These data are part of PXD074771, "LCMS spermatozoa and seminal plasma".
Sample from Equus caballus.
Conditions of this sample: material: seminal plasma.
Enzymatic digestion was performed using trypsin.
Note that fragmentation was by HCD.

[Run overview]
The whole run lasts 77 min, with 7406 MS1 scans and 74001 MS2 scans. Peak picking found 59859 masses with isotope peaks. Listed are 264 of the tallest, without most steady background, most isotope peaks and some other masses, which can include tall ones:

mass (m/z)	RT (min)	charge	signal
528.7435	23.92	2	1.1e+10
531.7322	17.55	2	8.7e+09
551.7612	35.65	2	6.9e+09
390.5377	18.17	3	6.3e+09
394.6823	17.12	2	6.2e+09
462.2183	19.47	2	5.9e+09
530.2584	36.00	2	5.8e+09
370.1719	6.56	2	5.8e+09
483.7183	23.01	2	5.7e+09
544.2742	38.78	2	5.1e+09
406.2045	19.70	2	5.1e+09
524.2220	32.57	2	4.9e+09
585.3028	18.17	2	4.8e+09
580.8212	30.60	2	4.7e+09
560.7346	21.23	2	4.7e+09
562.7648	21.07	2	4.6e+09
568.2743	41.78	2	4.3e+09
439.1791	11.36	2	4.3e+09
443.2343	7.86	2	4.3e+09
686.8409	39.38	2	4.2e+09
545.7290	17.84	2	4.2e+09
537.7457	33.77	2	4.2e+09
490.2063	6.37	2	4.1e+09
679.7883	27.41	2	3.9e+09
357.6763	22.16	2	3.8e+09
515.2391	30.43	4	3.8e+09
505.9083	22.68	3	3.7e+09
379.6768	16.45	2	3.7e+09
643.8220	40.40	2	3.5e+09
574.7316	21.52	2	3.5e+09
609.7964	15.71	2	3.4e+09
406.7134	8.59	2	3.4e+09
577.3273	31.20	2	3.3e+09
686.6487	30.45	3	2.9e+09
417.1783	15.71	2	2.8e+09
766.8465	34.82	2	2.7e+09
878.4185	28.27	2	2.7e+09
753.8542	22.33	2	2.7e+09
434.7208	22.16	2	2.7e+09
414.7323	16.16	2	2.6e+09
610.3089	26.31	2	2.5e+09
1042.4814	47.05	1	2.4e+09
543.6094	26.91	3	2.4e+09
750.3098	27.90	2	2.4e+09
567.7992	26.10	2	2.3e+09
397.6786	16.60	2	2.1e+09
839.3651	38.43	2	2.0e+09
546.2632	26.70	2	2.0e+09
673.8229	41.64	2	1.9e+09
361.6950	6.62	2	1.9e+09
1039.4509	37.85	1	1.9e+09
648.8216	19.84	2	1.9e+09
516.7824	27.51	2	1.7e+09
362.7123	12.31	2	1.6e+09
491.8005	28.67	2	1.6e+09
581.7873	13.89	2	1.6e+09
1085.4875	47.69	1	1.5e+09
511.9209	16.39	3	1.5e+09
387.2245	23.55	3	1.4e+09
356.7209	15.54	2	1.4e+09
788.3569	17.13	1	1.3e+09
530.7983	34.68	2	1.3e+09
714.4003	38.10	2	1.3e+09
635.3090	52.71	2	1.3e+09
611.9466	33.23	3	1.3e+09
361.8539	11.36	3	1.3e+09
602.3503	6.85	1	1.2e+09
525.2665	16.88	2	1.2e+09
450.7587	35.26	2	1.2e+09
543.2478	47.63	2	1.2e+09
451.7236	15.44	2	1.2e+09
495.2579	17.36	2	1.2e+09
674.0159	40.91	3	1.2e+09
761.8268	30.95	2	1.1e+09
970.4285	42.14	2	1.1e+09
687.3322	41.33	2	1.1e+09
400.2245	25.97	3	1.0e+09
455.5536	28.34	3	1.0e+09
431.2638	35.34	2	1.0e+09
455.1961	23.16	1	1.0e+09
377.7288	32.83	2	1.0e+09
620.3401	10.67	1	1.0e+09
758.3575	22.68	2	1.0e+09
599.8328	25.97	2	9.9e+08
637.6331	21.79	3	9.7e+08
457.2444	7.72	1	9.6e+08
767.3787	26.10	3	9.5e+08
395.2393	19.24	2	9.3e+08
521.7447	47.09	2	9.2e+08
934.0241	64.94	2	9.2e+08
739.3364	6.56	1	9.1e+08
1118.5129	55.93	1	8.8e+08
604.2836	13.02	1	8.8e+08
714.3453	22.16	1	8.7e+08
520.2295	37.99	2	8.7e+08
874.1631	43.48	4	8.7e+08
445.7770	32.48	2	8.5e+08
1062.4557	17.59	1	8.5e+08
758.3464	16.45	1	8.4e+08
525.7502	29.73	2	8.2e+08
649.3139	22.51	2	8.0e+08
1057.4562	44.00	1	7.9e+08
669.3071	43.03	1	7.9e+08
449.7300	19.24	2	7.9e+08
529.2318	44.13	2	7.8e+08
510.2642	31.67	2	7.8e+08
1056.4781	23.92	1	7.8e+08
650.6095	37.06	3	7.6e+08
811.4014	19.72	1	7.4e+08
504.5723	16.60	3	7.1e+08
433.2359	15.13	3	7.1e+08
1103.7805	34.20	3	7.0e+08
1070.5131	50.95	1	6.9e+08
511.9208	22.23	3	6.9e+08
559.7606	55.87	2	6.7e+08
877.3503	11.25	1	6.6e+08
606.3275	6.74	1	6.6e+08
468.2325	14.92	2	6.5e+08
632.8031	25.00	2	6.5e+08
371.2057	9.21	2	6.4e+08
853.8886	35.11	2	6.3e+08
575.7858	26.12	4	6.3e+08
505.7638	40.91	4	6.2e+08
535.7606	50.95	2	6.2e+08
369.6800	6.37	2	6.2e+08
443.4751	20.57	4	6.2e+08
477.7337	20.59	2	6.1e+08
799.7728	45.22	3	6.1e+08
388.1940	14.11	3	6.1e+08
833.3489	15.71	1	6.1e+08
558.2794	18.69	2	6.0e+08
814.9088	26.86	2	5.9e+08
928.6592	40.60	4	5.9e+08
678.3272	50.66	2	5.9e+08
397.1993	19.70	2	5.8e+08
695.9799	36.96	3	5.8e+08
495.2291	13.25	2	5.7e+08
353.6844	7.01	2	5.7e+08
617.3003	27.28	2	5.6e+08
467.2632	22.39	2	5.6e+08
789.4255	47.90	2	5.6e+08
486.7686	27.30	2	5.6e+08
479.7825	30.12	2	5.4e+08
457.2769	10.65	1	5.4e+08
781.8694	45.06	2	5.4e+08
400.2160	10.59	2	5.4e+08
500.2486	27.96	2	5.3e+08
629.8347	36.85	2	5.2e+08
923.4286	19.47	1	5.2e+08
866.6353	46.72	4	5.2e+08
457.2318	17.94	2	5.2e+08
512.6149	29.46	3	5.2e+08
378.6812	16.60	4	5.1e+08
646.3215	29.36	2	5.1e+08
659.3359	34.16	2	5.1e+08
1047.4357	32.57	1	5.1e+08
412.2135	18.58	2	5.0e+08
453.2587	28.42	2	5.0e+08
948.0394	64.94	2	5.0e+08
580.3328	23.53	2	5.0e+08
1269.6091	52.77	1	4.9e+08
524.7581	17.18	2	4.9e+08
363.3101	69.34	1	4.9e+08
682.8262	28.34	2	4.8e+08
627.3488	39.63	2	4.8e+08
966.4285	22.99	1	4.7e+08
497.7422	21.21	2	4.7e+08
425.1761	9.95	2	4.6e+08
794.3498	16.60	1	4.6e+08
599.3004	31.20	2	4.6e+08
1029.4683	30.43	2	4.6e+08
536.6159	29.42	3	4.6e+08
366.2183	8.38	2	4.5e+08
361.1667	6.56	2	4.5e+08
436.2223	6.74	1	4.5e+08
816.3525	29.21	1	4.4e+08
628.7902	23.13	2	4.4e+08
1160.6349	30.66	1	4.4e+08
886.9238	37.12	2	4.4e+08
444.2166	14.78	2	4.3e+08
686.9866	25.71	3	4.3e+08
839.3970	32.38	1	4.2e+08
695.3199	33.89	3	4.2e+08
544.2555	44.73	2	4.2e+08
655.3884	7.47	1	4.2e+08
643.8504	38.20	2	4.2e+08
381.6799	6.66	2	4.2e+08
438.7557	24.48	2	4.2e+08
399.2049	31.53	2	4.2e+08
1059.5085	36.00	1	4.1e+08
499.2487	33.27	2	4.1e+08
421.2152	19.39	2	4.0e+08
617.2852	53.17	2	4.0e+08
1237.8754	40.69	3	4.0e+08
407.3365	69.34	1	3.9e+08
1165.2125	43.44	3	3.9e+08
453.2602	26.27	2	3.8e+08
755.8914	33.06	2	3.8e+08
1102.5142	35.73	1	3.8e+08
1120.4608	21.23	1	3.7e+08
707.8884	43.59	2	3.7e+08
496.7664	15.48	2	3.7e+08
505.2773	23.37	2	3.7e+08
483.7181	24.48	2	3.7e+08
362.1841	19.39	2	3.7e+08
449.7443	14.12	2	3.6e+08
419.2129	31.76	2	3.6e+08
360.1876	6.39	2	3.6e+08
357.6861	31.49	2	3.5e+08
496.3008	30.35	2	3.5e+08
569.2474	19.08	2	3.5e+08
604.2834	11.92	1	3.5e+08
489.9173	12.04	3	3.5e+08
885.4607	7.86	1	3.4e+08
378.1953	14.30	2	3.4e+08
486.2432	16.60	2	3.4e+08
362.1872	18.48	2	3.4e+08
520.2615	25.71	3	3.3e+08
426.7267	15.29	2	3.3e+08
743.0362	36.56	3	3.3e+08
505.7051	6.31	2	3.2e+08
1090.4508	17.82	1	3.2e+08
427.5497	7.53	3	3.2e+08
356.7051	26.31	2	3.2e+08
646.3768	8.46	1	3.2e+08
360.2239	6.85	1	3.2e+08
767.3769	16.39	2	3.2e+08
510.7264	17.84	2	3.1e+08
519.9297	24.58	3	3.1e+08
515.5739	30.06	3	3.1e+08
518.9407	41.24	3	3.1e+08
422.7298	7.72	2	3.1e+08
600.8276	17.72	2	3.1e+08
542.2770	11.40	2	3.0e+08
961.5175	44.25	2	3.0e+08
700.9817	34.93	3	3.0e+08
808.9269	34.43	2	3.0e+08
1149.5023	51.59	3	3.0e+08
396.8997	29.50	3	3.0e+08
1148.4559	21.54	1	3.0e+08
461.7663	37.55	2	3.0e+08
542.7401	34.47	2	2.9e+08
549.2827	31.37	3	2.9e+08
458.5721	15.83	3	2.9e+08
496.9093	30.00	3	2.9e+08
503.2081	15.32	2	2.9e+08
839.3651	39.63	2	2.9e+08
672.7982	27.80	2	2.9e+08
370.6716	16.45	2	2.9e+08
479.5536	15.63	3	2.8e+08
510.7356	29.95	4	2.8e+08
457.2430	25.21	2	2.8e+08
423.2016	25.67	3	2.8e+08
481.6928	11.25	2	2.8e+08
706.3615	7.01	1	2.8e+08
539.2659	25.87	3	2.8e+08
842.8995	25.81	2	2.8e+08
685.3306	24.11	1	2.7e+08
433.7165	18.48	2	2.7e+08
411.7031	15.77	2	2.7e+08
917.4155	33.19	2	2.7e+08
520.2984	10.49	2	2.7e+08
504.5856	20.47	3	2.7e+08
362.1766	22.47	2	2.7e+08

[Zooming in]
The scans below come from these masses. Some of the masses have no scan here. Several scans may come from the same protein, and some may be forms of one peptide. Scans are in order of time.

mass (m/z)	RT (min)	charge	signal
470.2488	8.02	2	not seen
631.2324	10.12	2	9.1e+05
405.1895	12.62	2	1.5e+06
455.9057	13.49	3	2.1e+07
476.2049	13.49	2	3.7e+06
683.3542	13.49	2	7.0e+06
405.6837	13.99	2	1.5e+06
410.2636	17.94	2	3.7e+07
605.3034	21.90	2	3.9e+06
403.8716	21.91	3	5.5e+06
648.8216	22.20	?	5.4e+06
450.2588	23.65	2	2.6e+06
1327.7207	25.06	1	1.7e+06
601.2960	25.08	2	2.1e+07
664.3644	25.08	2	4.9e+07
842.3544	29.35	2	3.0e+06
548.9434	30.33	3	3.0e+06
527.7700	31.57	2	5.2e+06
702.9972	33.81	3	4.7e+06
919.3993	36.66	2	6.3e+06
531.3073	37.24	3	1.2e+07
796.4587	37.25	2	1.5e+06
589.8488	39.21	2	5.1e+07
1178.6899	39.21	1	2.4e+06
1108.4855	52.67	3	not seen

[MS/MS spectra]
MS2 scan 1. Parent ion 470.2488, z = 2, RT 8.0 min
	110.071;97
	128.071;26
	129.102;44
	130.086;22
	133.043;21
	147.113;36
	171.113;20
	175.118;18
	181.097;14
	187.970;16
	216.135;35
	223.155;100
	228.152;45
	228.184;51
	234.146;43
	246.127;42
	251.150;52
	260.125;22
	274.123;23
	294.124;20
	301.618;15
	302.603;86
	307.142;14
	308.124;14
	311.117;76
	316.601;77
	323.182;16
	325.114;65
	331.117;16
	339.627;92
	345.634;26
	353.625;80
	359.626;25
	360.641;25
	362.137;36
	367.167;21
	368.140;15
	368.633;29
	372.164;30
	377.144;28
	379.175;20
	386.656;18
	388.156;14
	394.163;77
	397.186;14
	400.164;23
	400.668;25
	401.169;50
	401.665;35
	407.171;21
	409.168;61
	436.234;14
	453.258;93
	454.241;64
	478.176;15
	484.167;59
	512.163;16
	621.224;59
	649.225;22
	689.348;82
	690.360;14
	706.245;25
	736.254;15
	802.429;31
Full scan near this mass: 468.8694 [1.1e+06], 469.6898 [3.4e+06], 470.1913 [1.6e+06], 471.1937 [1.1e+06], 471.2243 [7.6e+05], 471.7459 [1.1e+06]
Peak annotations: {"a2+": 223.16, "immonium H": 110.07, "y6+": 689.35, "b2+": 251.15, "y1-H2O+": 129.10, "y1+": 147.11, "y7+": 802.43, "y1-NH3+": 130.09}
Rank 1: HILADNEK
How sure: 45%
Other possibilities: HIIADNEK (45%)
Source protein: Disintegrin and metalloproteinase domain-containing protein 20-like (A0A3Q2HAU9)

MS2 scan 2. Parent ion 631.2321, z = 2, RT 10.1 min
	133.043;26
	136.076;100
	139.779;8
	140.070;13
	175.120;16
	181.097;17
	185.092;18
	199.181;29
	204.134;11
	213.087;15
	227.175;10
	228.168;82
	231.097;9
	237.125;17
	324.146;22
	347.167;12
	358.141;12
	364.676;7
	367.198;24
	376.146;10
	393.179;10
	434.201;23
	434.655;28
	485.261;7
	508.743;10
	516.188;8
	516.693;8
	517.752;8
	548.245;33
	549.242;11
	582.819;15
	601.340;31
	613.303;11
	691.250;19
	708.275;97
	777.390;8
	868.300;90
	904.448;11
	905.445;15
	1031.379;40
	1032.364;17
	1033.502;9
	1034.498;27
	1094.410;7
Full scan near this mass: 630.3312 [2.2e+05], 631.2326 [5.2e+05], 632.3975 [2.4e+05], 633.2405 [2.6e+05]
Peak annotations: {"immonium Y": 136.08, "y6+": 708.28, "y7+": 868.30, "y8+": 1031.38, "y5+": 548.25, "y7++": 434.66, "immonium C(cam)": 133.04, "y4+": 434.20, "y6-NH3+": 691.25, "y1+": 175.12, "b2-H2O+": 213.09, "y3+": 347.17, "b3-H2O+": 376.15, "b2+": 231.10, "y8++ isotope": 516.69, "y8++": 516.19}
Rank 1: ETYC[Carbamidomethyl]C[Carbamidomethyl]NSGDR
How sure: 99%
Source protein: Prostate and testis expressed 2 (A0A3Q2HFM4)

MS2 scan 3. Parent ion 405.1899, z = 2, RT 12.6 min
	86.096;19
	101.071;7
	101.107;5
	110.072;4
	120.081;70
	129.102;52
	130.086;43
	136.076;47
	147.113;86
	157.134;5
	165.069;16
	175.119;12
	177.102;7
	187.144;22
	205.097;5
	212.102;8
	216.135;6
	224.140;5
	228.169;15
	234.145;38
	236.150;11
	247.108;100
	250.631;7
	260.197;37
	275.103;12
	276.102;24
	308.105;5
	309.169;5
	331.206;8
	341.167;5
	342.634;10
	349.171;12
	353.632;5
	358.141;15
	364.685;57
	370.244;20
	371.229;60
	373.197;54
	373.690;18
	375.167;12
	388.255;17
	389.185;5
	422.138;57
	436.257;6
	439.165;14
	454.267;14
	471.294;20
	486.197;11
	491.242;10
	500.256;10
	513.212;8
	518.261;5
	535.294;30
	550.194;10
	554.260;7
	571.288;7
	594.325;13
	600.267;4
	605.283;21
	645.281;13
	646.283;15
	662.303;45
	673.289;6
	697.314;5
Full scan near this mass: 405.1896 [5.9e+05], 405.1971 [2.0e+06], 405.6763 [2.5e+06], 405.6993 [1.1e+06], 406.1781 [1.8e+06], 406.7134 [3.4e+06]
Peak annotations: {"immonium F": 120.08, "y6+": 662.30, "y5+": 605.28, "y6-NH3+": 645.28, "y1+": 175.12, "y4+": 491.24, "y3+": 331.21, "a2+": 177.10, "b2+": 205.10}
Rank 1: FGNC[Carbamidomethyl]GVR
How sure: 90%
Source protein: Disintegrin and metalloproteinase domain-containing protein 20-like (A0A3Q2HAU9)

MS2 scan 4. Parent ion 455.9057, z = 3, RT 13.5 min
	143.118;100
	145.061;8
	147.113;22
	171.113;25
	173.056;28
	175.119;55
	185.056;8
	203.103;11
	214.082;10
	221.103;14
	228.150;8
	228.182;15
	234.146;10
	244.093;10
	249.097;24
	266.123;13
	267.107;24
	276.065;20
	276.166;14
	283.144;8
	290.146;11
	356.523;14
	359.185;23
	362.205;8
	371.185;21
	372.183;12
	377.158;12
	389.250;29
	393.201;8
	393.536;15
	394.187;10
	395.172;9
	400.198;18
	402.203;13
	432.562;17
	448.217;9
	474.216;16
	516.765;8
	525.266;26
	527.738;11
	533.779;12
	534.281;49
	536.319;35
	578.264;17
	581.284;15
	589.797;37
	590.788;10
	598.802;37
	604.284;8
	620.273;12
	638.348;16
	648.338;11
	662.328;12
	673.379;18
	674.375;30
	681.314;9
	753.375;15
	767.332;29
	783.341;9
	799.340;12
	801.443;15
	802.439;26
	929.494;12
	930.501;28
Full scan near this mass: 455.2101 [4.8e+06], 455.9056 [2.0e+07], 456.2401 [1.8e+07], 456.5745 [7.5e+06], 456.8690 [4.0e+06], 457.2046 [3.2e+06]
Peak annotations: {"a2+": 143.12, "y1+": 175.12, "y4+": 536.32, "y3+": 389.25, "y8-NH3++": 525.27, "b2+": 171.11, "y5+": 673.38, "y6+": 801.44, "y2+": 276.17, "y8++": 533.78, "y7+": 929.49, "internal-FLT": 362.21}
Rank 1: AVEHQQHFLTR
How sure: 99%
Source protein: Chromosome 13 C16orf89 homolog (C13H16orf89, F6XS73)

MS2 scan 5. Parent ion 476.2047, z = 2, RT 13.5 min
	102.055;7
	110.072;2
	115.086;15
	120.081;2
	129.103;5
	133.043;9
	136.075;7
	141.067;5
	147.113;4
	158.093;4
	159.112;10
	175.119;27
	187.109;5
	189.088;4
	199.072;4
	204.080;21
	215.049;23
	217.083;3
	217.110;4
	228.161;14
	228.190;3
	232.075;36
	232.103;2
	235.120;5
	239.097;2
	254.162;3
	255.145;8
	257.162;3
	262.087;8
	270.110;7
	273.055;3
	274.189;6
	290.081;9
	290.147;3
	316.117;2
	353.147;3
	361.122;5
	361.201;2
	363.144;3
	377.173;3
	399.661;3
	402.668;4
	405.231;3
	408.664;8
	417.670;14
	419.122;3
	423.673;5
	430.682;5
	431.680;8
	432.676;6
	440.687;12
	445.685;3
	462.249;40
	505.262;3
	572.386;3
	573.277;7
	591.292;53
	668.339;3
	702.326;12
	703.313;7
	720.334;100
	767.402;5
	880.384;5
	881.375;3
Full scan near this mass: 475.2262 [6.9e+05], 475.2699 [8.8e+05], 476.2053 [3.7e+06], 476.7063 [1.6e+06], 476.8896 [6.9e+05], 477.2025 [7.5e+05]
Peak annotations: {"y6+": 720.33, "y5+": 591.29, "y4+": 462.25, "b2+": 232.08, "y1+": 175.12, "a2+": 204.08, "y6-H2O+": 702.33, "y7++": 440.69, "immonium C(cam)": 133.04, "internal-C[Carbamidomethyl]E": 290.08, "y7-H2O++": 431.68, "internal-C[Carbamidomethyl]E-CO": 262.09, "immonium E": 102.06, "y5-H2O+": 573.28, "y6-NH3+": 703.31, "y2+": 274.19, "b3+": 361.12, "y1-NH3+": 158.09, "y2-NH3+": 257.16, "y3+": 405.23, "internal-C[Carbamidomethyl]EE": 419.12, "internal-EEG": 316.12}
Rank 1: AC[Carbamidomethyl]EEGMVR
How sure: 99%
Source protein: Prostate and testis expressed 2 (A0A3Q2HFM4)

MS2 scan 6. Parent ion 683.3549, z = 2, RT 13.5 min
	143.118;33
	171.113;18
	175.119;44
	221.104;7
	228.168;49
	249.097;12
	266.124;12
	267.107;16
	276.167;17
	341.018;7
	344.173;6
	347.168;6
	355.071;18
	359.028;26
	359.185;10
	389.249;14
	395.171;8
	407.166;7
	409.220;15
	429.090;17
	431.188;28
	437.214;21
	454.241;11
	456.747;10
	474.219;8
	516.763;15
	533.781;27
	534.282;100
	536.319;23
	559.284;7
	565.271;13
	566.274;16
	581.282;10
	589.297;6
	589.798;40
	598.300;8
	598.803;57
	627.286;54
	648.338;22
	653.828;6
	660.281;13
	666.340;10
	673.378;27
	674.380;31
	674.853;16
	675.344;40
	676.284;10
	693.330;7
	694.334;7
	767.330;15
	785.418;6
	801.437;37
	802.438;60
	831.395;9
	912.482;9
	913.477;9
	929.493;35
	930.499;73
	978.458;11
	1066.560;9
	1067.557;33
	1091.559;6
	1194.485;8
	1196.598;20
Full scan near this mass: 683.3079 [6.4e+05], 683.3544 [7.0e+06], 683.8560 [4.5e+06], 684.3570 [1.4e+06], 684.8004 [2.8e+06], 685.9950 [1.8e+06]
Same neutral mass as scan 4, at another charge and at about the same time. Shared peaks include scan 4's y1+, y2+, y3+, y4+, y5+, y6+, y7+ and y8++.
Peak annotations: {"y1+": 175.12, "y6+": 801.44, "y7+": 929.49, "a2+": 143.12, "y5+": 673.38, "y8++": 533.78, "y4+": 536.32, "b4+": 437.21, "b2+": 171.11, "y2+": 276.17, "a4+": 409.22, "y3+": 389.25, "b5+": 565.27, "y8+": 1066.56, "y9++": 598.30, "b6+": 693.33, "b6++": 347.17, "y9-H2O++": 589.30}
Rank 1: AVEHQQHFLTR
How sure: 99%
Source protein: Chromosome 13 C16orf89 homolog (C13H16orf89, F6XS73)

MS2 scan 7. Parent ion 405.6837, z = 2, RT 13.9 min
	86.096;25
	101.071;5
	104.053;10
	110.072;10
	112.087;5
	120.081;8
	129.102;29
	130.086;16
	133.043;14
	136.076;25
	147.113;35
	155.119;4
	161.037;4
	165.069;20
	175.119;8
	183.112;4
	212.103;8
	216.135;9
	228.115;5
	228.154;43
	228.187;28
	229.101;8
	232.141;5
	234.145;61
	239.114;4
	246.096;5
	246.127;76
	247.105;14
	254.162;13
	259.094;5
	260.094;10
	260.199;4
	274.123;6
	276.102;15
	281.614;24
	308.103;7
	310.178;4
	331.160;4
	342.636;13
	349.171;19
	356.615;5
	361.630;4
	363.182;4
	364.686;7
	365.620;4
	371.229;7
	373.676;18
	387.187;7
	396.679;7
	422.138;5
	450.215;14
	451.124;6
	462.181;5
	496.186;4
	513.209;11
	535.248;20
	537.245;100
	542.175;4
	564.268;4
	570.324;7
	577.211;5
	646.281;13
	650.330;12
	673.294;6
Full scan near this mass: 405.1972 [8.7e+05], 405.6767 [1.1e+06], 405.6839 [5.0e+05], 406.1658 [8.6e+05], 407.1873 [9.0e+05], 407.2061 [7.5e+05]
Peak annotations: {"y5+": 537.25, "a2+": 246.13, "immonium L/I": 86.10, "internal-SMG": 276.10, "a1+": 133.04, "y4+": 450.22, "y6+": 650.33, "immonium M": 104.05, "y1+": 175.12, "parent-H2O++": 396.68, "b2+": 274.12, "immonium R-NH3": 112.09, "y2+": 232.14, "y3+": 363.18}
Rank 1: C[Carbamidomethyl]LSSMGR
How sure: 99%
Source protein: Prostate and testis expressed 2 (A0A3Q2HFM4)

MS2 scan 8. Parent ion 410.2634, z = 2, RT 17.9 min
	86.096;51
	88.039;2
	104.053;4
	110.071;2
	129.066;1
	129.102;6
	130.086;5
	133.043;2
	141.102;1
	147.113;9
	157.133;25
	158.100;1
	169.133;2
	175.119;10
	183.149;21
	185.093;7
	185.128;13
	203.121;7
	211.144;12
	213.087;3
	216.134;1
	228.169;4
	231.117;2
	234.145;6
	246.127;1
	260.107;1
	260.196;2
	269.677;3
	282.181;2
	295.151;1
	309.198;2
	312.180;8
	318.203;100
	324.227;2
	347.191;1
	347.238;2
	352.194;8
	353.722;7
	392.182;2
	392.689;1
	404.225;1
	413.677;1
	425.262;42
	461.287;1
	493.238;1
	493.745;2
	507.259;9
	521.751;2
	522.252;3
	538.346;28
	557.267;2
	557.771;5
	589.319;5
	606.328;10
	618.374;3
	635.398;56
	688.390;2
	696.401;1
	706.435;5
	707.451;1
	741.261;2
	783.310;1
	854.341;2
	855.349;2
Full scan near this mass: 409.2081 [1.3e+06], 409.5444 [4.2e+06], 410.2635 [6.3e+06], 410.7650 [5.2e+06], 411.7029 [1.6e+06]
Peak annotations: {"y5++": 318.20, "y5+": 635.40, "immonium L/I": 86.10, "y3+": 425.26, "y4+": 538.35, "a2+": 157.13, "internal-PL-CO": 183.15, "b2+": 185.13, "internal-PL": 211.14, "y1+": 175.12, "y2+": 312.18, "y6++": 353.72, "y6+": 706.44, "y5-NH3+": 618.37, "y4++": 269.68, "immonium H": 110.07, "internal-PLL": 324.23, "b3+": 282.18, "internal-PLLH": 461.29, "y2-NH3+": 295.15}
Rank 1: LAPLLHR
How sure: 99%
Source protein: Chromosome 13 C16orf89 homolog (C13H16orf89, F6XS73)

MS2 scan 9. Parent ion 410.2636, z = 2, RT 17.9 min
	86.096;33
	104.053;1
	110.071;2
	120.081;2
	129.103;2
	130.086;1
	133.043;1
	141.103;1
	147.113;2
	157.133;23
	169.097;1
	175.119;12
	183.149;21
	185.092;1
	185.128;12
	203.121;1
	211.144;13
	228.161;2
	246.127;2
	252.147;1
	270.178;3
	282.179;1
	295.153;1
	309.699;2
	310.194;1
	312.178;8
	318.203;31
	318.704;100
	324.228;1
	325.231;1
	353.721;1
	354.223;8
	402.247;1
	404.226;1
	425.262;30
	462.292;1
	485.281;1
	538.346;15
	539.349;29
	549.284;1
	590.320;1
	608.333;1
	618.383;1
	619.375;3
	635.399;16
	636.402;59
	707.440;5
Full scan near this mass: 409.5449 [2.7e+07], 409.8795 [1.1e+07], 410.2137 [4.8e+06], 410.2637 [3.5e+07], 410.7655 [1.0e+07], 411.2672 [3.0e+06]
Same precursor as scan 8 and at about the same time. Recurring here: that scan's b3+, y1+, y2+, y3+, y4+, y5+, y5++ and y6++.
Peak annotations: {"immonium L/I": 86.10, "y5++": 318.20, "y3+": 425.26, "a2+": 157.13, "internal-PL-CO": 183.15, "y5+": 635.40, "y4+": 538.35, "internal-PL": 211.14, "b2+": 185.13, "y1+": 175.12, "y2+": 312.18, "immonium H": 110.07, "internal-AP": 169.10, "y6++": 353.72, "y2-NH3+": 295.15, "internal-PLL": 324.23, "b3+": 282.18, "internal-AP-CO": 141.10}
Rank 1: LAPLLHR
How sure: 99%
Source protein: Chromosome 13 C16orf89 homolog (C13H16orf89, F6XS73)

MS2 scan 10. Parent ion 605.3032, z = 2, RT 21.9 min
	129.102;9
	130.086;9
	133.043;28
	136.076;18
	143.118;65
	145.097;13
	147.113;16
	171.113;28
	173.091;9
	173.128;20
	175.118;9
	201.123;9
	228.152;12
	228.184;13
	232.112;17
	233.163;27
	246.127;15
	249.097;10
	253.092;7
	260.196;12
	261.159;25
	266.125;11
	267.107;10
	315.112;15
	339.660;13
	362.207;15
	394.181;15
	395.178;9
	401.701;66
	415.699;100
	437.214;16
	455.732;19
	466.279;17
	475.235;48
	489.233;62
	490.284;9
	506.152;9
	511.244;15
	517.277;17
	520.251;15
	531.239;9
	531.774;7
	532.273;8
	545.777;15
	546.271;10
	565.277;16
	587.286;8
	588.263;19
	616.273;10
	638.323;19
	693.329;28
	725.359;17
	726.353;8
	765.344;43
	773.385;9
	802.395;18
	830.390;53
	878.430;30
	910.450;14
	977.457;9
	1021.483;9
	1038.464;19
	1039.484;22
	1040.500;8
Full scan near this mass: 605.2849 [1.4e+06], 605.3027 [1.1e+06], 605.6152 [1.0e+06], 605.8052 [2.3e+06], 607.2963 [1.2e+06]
Compared with scan 6, the neutral mass is about 156.10 Da lighter. The peaks in common include that scan's b2+, b4+, b5+ and b6+. Shifted by that mass, divided by the ion's charge: that scan's y5+ to 517.28 (y4+ here), y7+ to 773.39 (y6+ here), y8+ to 910.45 (y7+ here), y8++ to 455.73 (y7++ here), y9++ to 520.25 (y8++ here).
Peak annotations: {"b7++": 415.70, "a2+": 143.12, "b8++": 489.23, "b7+": 830.39, "b6+": 693.33, "b2+": 171.11, "internal-FL-CO": 233.16, "internal-FL": 261.16, "y8+": 1039.48, "y7++": 455.73, "a7+": 802.40, "y4+": 517.28, "b4+": 437.21, "b5+": 565.28, "internal-HQQ": 394.18, "y3-H2O+": 362.21, "y8-H2O++": 511.24, "b9++": 545.78, "y8++": 520.25, "y7+": 910.45, "internal-HQ": 266.13, "internal-EH-H2O": 249.10, "internal-EH": 267.11, "internal-HQQH": 531.24, "y6+": 773.39, "y8-H2O+": 1021.48, "b8+": 977.46}
Rank 1: AVEHQQHFLT
How sure: 99%
Source protein: Chromosome 13 C16orf89 homolog (C13H16orf89, F6XS73)

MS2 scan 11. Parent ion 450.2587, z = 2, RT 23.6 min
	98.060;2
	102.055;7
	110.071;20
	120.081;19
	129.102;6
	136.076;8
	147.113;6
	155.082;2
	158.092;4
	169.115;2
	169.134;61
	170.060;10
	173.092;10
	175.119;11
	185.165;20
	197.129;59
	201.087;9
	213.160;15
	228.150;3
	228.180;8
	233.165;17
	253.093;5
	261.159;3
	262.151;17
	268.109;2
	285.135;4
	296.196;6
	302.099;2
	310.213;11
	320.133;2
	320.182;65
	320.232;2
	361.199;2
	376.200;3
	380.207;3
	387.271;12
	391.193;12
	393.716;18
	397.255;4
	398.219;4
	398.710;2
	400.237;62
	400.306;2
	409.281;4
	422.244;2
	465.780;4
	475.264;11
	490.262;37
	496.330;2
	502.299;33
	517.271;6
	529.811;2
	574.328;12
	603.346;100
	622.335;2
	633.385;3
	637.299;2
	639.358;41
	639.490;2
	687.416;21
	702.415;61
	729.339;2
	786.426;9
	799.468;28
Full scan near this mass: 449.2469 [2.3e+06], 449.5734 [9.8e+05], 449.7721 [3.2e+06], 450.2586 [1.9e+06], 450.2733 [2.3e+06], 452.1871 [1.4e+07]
Peak annotations: {"y5++": 320.18, "y5+": 639.36, "y4+": 502.30, "immonium H": 110.07, "immonium F": 120.08, "y6++": 393.72, "a2+": 233.17, "y3+": 387.27, "y1+": 175.12, "y6+": 786.43, "b3+": 398.22, "y1-NH3+": 158.09, "b2+": 261.16, "b3-H2O+": 380.21, "y5-NH3+": 622.34}
Rank 1: LFHDLVR
How sure: 99%
Source protein: Prostate and testis expressed 2 (A0A3Q2HFM4)
Probably co-isolated: VPVLVESR, charge 2, m/z 449.77; its peaks: b2+ 197.13, y2+ 262.15, b3+ 296.20, y3+ 391.19, b4+ 409.28, y4+ 490.26, y5+ 603.35, y6+ 702.42, y7+ 799.47

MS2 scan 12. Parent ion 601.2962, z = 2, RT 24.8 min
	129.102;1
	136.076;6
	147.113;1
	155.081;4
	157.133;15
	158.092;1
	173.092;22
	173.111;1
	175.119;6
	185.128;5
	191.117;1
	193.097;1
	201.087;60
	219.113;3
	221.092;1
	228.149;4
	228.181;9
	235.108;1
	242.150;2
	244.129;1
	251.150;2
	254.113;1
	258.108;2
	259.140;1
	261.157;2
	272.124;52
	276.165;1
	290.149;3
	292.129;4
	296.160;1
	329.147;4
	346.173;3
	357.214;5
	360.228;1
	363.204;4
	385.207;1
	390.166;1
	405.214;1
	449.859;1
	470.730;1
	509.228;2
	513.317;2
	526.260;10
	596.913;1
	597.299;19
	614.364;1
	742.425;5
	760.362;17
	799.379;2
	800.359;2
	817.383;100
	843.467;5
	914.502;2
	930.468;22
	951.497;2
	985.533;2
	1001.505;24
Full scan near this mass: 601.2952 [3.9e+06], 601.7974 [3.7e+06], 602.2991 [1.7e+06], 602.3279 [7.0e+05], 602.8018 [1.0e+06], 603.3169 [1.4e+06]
Peak annotations: {"y7+": 817.38, "b2+": 201.09, "b3+": 272.12, "y9+": 1001.51, "a2+": 173.09, "y8+": 930.47, "y5+": 597.30, "y6+": 760.36, "internal-AI-CO": 157.13, "y4+": 526.26, "y1+": 175.12, "immonium Y": 136.08, "a4+": 357.21, "internal-AI": 185.13, "internal-GYA": 292.13, "y3-NH3+": 346.17, "y5-H2O++": 290.15, "y7-NH3+": 800.36, "internal-AIG": 242.15, "y7-H2O+": 799.38, "internal-YA": 235.11, "b3-H2O+": 254.11, "internal-GY-CO": 193.10, "y2-NH3+": 259.14, "internal-GY": 221.09, "y2+": 276.17, "b4+": 385.21, "y1-NH3+": 158.09, "a3+": 244.13, "internal-AIGY": 405.21}
Rank 1: AEAIGYAYSTR
How sure: 99%
Source protein: Chromosome 13 C16orf89 homolog (C13H16orf89, F6XS73)

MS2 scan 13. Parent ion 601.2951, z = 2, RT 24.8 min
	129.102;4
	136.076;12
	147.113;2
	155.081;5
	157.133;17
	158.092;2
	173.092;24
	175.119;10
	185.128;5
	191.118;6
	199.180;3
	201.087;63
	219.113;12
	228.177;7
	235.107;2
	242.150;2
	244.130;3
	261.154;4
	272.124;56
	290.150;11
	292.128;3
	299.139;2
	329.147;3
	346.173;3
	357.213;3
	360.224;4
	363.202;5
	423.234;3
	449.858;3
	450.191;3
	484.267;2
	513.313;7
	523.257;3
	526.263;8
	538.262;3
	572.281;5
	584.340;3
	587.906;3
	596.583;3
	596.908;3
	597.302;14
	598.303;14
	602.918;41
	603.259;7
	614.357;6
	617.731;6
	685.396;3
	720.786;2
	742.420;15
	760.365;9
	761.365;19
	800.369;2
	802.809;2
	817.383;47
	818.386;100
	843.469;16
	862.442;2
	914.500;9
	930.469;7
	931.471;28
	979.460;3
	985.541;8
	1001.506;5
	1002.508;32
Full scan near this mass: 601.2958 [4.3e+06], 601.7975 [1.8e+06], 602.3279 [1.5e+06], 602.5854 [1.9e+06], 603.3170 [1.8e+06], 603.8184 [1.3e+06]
The same precursor as scan 12 and at about the same time. The peaks in common include scan 12's b3+, y1+, y4+, y5+, y6+, y7+, y8+ and y9+.
Peak annotations: {"b2+": 201.09, "b3+": 272.12, "y7+": 817.38, "a2+": 173.09, "y5+": 597.30, "immonium Y": 136.08, "y5-H2O++": 290.15, "y1+": 175.12, "y6+": 760.37, "y4+": 526.26, "y8+": 930.47, "y3+": 363.20, "y9+": 1001.51, "internal-GYA": 292.13, "y3-NH3+": 346.17, "a3+": 244.13, "y1-NH3+": 158.09, "internal-AIG": 242.15}
Rank 1: AEAIGYAYSTR
How sure: 99%
Source protein: Chromosome 13 C16orf89 homolog (C13H16orf89, F6XS73)

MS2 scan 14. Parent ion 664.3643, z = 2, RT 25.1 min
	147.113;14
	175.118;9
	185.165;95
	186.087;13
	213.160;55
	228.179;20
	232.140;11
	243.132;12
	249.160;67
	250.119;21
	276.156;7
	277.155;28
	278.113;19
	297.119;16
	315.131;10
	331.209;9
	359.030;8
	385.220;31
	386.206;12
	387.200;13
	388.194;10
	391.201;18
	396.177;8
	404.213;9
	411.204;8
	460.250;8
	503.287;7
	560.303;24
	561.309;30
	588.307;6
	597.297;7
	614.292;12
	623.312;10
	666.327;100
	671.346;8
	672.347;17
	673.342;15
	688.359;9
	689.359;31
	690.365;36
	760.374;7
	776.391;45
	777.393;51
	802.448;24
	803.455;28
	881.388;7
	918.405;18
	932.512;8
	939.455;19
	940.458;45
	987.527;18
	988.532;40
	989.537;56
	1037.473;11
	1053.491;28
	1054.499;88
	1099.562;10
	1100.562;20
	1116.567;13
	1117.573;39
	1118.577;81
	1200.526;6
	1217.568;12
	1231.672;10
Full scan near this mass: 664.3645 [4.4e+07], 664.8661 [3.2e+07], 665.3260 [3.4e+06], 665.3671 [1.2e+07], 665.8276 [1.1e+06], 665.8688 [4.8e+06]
Peak annotations: {"a2+": 185.17, "b2+": 213.16, "y5+": 560.30, "y1+": 147.11, "y3-H2O+": 386.21, "y3+": 404.21, "y6+": 688.36, "y6-NH3+": 671.35, "y2+": 276.16, "y4+": 503.29}
Rank 1: VLEGQLQGVQEK
How sure: 99%
Source protein: Chromosome 13 C16orf89 homolog (C13H16orf89, F6XS73)
Probably co-isolated: LYNYSTQEVGR, charge 2, m/z 665.32; its peaks: y1+ 175.12, y2+ 232.14, b2+ 277.16, y3+ 331.21, b3+ 391.20, y4+ 460.25, y5+ 588.31, y6+ 689.36, y7+ 776.39, y8+ 939.46, y9+ 1053.49

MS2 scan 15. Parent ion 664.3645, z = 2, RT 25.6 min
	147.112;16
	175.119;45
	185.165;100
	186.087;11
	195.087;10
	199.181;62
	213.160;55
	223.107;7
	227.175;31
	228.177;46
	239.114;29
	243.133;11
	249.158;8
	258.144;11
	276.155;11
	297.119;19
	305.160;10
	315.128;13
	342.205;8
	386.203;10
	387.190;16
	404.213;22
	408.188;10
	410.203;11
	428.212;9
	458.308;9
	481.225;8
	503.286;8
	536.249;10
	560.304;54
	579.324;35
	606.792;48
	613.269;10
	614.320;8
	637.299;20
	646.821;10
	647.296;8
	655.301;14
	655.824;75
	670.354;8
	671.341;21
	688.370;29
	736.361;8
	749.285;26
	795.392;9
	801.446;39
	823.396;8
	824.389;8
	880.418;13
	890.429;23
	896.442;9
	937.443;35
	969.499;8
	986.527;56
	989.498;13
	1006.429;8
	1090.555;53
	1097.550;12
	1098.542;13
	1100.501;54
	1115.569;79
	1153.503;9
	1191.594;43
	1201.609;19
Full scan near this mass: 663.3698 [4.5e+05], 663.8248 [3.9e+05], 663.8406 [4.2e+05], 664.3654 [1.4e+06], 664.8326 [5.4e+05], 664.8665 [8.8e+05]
Same precursor as scan 14. The peaks in common include that scan's b2+, y1+, y2+, y3+, y4+ and y5+.
Peak annotations: {"a2+": 185.17, "y10+": 1115.57, "y9+": 986.53, "b2+": 213.16, "y5+": 560.30, "y7+": 801.45, "y3+": 404.21, "y6-NH3+": 671.34, "internal-EGQ-H2O": 297.12, "y1+": 147.11, "y3-NH3+": 387.19, "y10-NH3+": 1098.54, "internal-EGQ": 315.13, "y10-H2O+": 1097.55, "y2+": 276.16, "y2-H2O+": 258.14, "y3-H2O+": 386.20, "internal-LEGQ": 428.21, "y9-NH3+": 969.50, "y6-H2O+": 670.35, "y4+": 503.29, "b3+": 342.21}
Rank 1: VLEGQLQGVQEK
How sure: 99%
Source protein: Chromosome 13 C16orf89 homolog (C13H16orf89, F6XS73)
Probably co-isolated: IIYGGSVTGATC[Carbamidomethyl]K, charge 2, m/z 663.84; its peaks: b2+ 227.18, y3+ 408.19, y5+ 536.25, y6+ 637.30, y7+ 736.36, y8+ 823.40, y9+ 880.42, y10+ 937.44, y11+ 1100.50

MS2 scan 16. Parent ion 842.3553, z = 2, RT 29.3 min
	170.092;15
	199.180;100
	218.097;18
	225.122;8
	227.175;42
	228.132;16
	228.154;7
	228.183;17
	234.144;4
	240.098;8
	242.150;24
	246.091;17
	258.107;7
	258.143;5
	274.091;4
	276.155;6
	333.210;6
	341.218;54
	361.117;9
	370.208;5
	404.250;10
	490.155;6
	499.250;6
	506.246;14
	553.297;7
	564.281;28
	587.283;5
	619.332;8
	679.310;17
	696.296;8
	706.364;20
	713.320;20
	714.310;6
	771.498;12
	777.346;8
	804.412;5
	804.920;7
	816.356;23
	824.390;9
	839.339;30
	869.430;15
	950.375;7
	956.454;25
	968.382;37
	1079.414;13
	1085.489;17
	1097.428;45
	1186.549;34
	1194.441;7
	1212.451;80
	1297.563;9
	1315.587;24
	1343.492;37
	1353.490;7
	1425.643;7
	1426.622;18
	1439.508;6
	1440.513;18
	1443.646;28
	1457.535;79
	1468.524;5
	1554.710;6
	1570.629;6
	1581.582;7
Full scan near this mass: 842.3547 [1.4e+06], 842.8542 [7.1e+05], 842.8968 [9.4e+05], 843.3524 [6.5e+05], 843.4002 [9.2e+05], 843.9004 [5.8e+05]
Peak annotations: {"a2+": 199.18, "y10+": 1212.45, "y12+": 1457.54, "b3+": 341.22, "y9+": 1097.43, "b2+": 227.18, "y11+": 1343.49, "y8+": 968.38, "y7+": 839.34, "y5+": 564.28, "internal-NM-CO": 218.10, "y12-NH3+": 1440.51, "y6+": 679.31, "internal-NM": 246.09, "internal-IN": 228.13, "y9-H2O+": 1079.41, "y4+": 404.25, "internal-NMD": 361.12, "y10-H2O+": 1194.44, "y8-H2O+": 950.38, "y13+": 1570.63, "internal-GSL": 258.14, "b5+": 587.28}
Rank 1: IINMDEEC[Carbamidomethyl]DC[Carbamidomethyl]GSLK
How sure: 99%
Source protein: Disintegrin and metalloproteinase domain-containing protein 20-like (A0A3Q2HAU9)

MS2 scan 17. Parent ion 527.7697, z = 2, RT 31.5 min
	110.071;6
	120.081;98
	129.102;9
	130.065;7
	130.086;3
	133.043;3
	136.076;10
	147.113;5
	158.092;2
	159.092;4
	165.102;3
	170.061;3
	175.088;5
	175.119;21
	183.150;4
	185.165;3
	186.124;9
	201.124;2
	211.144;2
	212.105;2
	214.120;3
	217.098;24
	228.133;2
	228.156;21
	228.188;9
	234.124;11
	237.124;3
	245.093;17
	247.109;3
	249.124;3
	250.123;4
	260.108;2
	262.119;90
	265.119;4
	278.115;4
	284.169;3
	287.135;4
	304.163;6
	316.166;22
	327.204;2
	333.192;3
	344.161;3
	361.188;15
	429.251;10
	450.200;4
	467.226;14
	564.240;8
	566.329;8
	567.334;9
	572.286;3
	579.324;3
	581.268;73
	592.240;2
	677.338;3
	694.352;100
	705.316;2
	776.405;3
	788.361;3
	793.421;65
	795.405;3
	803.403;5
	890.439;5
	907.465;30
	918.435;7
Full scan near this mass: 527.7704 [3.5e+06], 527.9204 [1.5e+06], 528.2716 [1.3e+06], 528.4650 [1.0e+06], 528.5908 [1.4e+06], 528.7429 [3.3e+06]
Peak annotations: {"y5+": 694.35, "immonium F": 120.08, "b2+": 262.12, "y4+": 581.27, "y6+": 793.42, "y7+": 907.47, "y1+": 175.12, "b2-NH3+": 245.09, "b3+": 361.19, "y3+": 467.23, "a2+": 234.12, "immonium Y": 136.08, "internal-NV-CO": 186.12, "y4-NH3+": 564.24, "y2+": 304.16, "y7-NH3+": 890.44, "y2-NH3+": 287.14, "y3-NH3+": 450.20, "internal-NY": 278.12, "internal-NV": 214.12, "b3-NH3+": 344.16, "a3+": 333.19, "internal-LN": 228.13, "internal-NVL": 327.20, "y1-NH3+": 158.09}
Rank 1: FNVLNYER
How sure: 99%
Source protein: Prostate and testis expressed 2 (A0A3Q2HFM4)

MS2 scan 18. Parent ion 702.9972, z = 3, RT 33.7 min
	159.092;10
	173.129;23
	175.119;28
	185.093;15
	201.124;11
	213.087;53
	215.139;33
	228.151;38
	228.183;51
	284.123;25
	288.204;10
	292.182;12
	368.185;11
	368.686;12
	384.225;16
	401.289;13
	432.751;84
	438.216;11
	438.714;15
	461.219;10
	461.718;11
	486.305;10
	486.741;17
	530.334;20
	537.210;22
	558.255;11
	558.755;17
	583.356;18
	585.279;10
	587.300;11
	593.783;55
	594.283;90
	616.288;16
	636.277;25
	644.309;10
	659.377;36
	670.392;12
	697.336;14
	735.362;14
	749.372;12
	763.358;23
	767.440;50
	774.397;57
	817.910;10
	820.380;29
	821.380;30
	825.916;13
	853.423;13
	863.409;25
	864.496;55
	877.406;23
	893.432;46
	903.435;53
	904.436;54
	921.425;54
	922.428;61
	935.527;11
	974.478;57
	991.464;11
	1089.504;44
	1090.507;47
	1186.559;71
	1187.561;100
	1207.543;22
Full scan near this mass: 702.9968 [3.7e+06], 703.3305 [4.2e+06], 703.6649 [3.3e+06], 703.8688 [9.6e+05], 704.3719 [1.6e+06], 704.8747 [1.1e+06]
Peak annotations: {"y10+ isotope": 1187.56, "y10+": 1186.56, "b8+ isotope": 922.43, "y8+": 974.48, "y6+": 774.40, "y10++": 593.78, "b8+": 921.43, "y7+ isotope": 904.44, "y7+": 903.44, "y9+ isotope": 1090.51, "a8+": 893.43, "y9+": 1089.50, "y5+": 659.38, "b7+ isotope": 821.38, "b7+": 820.38, "y1+": 175.12, "internal-PDA": 284.12, "b6+": 763.36, "y4+": 530.33, "b5+": 616.29, "a6+": 735.36, "y3+": 401.29, "b10-H2O++": 558.26, "b8++ isotope": 461.72, "b8++": 461.22, "y2+": 288.20, "y11++": 644.31, "y10-NH3++": 585.28}
Rank 1: LREGC[Carbamidomethyl]FGTPDAEDEELLR
How sure: 99%
Source protein: Chromosome 13 C16orf89 homolog (C13H16orf89, F6XS73)

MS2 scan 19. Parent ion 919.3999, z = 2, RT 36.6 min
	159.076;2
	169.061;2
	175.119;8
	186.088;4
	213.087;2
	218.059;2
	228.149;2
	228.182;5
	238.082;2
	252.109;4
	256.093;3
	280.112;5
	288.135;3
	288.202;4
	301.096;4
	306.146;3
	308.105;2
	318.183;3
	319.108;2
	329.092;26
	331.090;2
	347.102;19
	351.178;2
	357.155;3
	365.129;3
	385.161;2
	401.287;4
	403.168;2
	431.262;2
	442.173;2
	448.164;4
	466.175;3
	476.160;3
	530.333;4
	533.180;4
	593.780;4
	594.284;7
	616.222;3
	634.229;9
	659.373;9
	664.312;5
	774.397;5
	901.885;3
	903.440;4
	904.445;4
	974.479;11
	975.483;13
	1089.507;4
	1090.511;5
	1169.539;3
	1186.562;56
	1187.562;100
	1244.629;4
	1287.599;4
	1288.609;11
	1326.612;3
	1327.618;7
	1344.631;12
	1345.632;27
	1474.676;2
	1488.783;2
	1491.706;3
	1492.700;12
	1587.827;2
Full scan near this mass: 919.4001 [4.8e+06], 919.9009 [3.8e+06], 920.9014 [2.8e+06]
Relative to scan 18, this peptide measures about 269.18 Da lighter. Shared peaks include scan 18's y4+, y5+, y6+, y7+, y8+, y9+, y10+ and y10++. Moved by the same mass: that scan's b5+ to 347.10 (b3+ here).
Peak annotations: {"y10+": 1186.56, "b3-H2O+": 329.09, "b3+": 347.10, "y12+": 1344.63, "y8+": 974.48, "b6-H2O+": 634.23, "y5+": 659.37, "y1+": 175.12, "y12-NH3+": 1327.62, "y6+": 774.40, "y9+ isotope": 1090.51, "internal-C[Carbamidomethyl]F-CO": 280.11, "y12-NH3++": 664.31, "y11+": 1287.60, "y9+": 1089.51, "y7+ isotope": 904.45, "y7+": 903.44, "y3+": 401.29, "y10++": 593.78, "b5-H2O+": 533.18, "y2+": 288.20, "y4+": 530.33, "internal-GC[Carbamidomethyl]F": 365.13, "y10-NH3+": 1169.54, "internal-C[Carbamidomethyl]FGT": 466.18, "y13+": 1491.71, "internal-FGT": 306.15, "b4-H2O+": 476.16, "y12-H2O+": 1326.61, "internal-FGT-H2O": 288.14, "b2-H2O+": 169.06, "y13-NH3+": 1474.68, "a3+": 319.11, "internal-C[Carbamidomethyl]F": 308.11, "internal-GC[Carbamidomethyl]": 218.06, "internal-PD": 213.09, "a2+": 159.08}
Rank 1: EGC[Carbamidomethyl]FGTPDAEDEELLR
How sure: 99%
Source protein: Chromosome 13 C16orf89 homolog (C13H16orf89, F6XS73)

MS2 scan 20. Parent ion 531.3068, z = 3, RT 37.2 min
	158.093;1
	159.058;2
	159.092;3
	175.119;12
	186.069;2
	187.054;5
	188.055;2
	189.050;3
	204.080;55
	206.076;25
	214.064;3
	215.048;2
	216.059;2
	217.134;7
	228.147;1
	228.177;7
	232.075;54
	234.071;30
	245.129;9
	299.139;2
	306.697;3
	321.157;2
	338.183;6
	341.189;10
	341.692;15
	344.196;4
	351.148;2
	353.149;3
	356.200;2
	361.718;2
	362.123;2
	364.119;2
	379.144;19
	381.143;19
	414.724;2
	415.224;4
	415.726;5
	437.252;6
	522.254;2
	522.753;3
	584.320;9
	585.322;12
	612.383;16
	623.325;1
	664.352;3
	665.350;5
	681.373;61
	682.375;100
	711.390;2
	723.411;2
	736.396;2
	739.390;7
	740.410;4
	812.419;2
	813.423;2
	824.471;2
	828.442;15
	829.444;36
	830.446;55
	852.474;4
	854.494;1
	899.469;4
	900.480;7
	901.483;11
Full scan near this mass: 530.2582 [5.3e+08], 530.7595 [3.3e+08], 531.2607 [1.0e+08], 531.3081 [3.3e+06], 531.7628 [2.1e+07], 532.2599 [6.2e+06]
Peak annotations: {"y5+": 612.38, "y1+": 175.12, "b6+": 739.39, "b7+": 852.47, "y5++": 306.70, "immonium W": 159.09, "y6-NH3+": 723.41, "y1-NH3+": 158.09}
Rank 1: WARDPLLQPLNLR
How sure: 90%
Source protein: Chromosome 13 C16orf89 homolog (C13H16orf89, F6XS73)
Probably co-isolated: C[Carbamidomethyl]AFPFVYR, charge 2, m/z 530.26; its peaks: b2+ 232.08, y2+ 338.18, b3+ 379.14, y3+ 437.25, y4+ 584.32, y5+ 681.37, y6+ 828.44

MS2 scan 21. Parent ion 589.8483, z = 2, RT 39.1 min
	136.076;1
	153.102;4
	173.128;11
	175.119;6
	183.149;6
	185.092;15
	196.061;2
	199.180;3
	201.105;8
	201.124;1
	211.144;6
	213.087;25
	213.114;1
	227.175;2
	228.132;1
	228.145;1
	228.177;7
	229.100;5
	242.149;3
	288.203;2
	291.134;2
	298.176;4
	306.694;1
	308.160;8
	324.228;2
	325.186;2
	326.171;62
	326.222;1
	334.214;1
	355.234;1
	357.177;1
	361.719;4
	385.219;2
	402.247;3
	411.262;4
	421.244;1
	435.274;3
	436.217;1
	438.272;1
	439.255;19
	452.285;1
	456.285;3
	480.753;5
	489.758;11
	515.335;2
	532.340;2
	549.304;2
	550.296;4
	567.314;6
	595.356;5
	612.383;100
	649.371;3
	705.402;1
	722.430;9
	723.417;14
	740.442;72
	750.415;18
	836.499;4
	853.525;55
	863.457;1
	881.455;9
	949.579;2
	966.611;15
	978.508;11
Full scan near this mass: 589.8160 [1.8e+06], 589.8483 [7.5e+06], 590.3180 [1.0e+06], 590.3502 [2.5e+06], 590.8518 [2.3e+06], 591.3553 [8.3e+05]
Against scan 20, this peptide measures about 413.22 Da lighter. The peaks in common include that scan's y1+, y5+ and y5++. Moved by the same mass: that scan's b6+ to 326.17 (b3+ here), b7+ to 439.26 (b4+ here).
Peak annotations: {"y5+": 612.38, "y6+": 740.44, "b3+": 326.17, "y7+": 853.53, "b2+": 213.09, "b4+": 439.26, "y8+": 966.61, "a2+": 185.09, "y6-NH3+": 723.42, "b3-H2O+": 308.16, "b5+": 567.31, "y1+": 175.12, "internal-PL": 211.14, "internal-PL-CO": 183.15, "y5-NH3+": 595.36, "a4+": 411.26, "a3+": 298.18, "y7-NH3+": 836.50, "y3+": 402.25, "internal-LQ": 242.15, "internal-LL-CO": 199.18, "internal-PLL": 324.23, "y4+": 515.34, "y9++": 532.34, "y2+": 288.20, "y3-NH3+": 385.22, "internal-PLN": 325.19, "internal-LL": 227.18, "y8-NH3+": 949.58, "b5-H2O+": 549.30, "internal-PLLQ": 452.29, "y5++": 306.69, "b4-H2O+": 421.24, "internal-LLQ": 355.23, "internal-LN": 228.13, "internal-PLNL": 438.27}
Rank 1: DPLLQPLNLR
How sure: 99%
Source protein: Chromosome 13 C16orf89 homolog (C13H16orf89, F6XS73)
Probably co-isolated: SIPMTVDFIR, charge 2, m/z 589.82; its peaks: b2+ 201.12, y3+ 435.27, y4+ 550.30, y5+ 649.37, y6+ 750.42, y7+ 881.46, y8+ 978.51

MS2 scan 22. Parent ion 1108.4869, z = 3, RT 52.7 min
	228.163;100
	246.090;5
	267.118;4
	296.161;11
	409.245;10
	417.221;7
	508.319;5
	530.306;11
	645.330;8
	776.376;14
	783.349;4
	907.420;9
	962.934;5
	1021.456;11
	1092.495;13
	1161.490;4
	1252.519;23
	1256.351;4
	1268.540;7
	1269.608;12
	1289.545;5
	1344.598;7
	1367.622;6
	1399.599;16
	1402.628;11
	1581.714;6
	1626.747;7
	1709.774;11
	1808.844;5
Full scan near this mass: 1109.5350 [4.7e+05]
Peak annotations: {"y10+": 1252.52, "y11+": 1399.60, "y6+": 776.38, "y9+": 1092.50, "y8+": 1021.46, "b12+": 1402.63, "y4+": 530.31, "y7+": 907.42, "y5+": 645.33, "y13+": 1626.75, "y3+": 417.22, "internal-MN": 246.09, "b11+": 1289.55, "b10+": 1161.49, "b13++": 783.35}
Rank 1: GC[Carbamidomethyl]MEGLFHQTQLYMNLFC[Carbamidomethyl]ANMMDLNQR isolated at M+1
How sure: 99%
Source protein: Chromosome 13 C16orf89 homolog (C13H16orf89, F6XS73)

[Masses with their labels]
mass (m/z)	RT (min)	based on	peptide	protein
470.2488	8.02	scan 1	HILADNEK (I or L uncertain)	Disintegrin and metalloproteinase domain-containing protein 20-like (A0A3Q2HAU9)
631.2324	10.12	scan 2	ETYC[Carbamidomethyl]C[Carbamidomethyl]NSGDR	Prostate and testis expressed 2 (A0A3Q2HFM4)
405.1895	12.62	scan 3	FGNC[Carbamidomethyl]GVR	Disintegrin and metalloproteinase domain-containing protein 20-like (A0A3Q2HAU9)
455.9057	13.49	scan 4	AVEHQQHFLTR	C13H16orf89
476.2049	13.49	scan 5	AC[Carbamidomethyl]EEGMVR	Prostate and testis expressed 2 (A0A3Q2HFM4)
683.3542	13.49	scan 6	AVEHQQHFLTR	C13H16orf89
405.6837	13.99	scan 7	C[Carbamidomethyl]LSSMGR	Prostate and testis expressed 2 (A0A3Q2HFM4)
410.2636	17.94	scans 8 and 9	LAPLLHR	C13H16orf89
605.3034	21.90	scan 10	AVEHQQHFLT	C13H16orf89
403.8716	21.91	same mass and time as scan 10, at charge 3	AVEHQQHFLT	C13H16orf89
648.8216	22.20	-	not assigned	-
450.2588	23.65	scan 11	LFHDLVR	Prostate and testis expressed 2 (A0A3Q2HFM4)
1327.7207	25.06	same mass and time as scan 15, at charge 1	VLEGQLQGVQEK	C13H16orf89
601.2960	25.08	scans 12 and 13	AEAIGYAYSTR	C13H16orf89
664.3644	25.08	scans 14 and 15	VLEGQLQGVQEK	C13H16orf89
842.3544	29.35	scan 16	IINMDEEC[Carbamidomethyl]DC[Carbamidomethyl]GSLK	Disintegrin and metalloproteinase domain-containing protein 20-like (A0A3Q2HAU9)
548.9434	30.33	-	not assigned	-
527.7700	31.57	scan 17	FNVLNYER	Prostate and testis expressed 2 (A0A3Q2HFM4)
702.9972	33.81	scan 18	LREGC[Carbamidomethyl]FGTPDAEDEELLR	C13H16orf89
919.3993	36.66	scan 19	EGC[Carbamidomethyl]FGTPDAEDEELLR	C13H16orf89
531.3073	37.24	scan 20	WARDPLLQPLNLR	C13H16orf89
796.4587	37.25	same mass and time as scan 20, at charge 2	WARDPLLQPLNLR	C13H16orf89
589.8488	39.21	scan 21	DPLLQPLNLR	C13H16orf89
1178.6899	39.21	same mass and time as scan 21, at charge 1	DPLLQPLNLR	C13H16orf89
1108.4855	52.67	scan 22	GC[Carbamidomethyl]MEGLFHQTQLYMNLFC[Carbamidomethyl]ANMMDLNQR isolated at M+1	C13H16orf89

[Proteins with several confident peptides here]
- Scans 1, 3 and 16: 3 peptides of Disintegrin and metalloproteinase domain-containing protein 20-like (A0A3Q2HAU9). These scans cover residues 416-429, 543-549 and 589-596 of its 740 residues.
- Scans 2, 5, 7, 11 and 17: 5 peptides of Prostate and testis expressed 2 (A0A3Q2HFM4). These scans cover residues 45-51, 55-62 and 90-114 of its 140 residues.
- Scans 4, 6, 8, 9, 10, 12, 13, 14, 15, 18, 19, 20, 21 and 22: 10 peptides of Chromosome 13 C16orf89 homolog (C13H16orf89, F6XS73). These scans cover residues 113-137, 145-151, 257-294 and 327-355 of its 407 residues.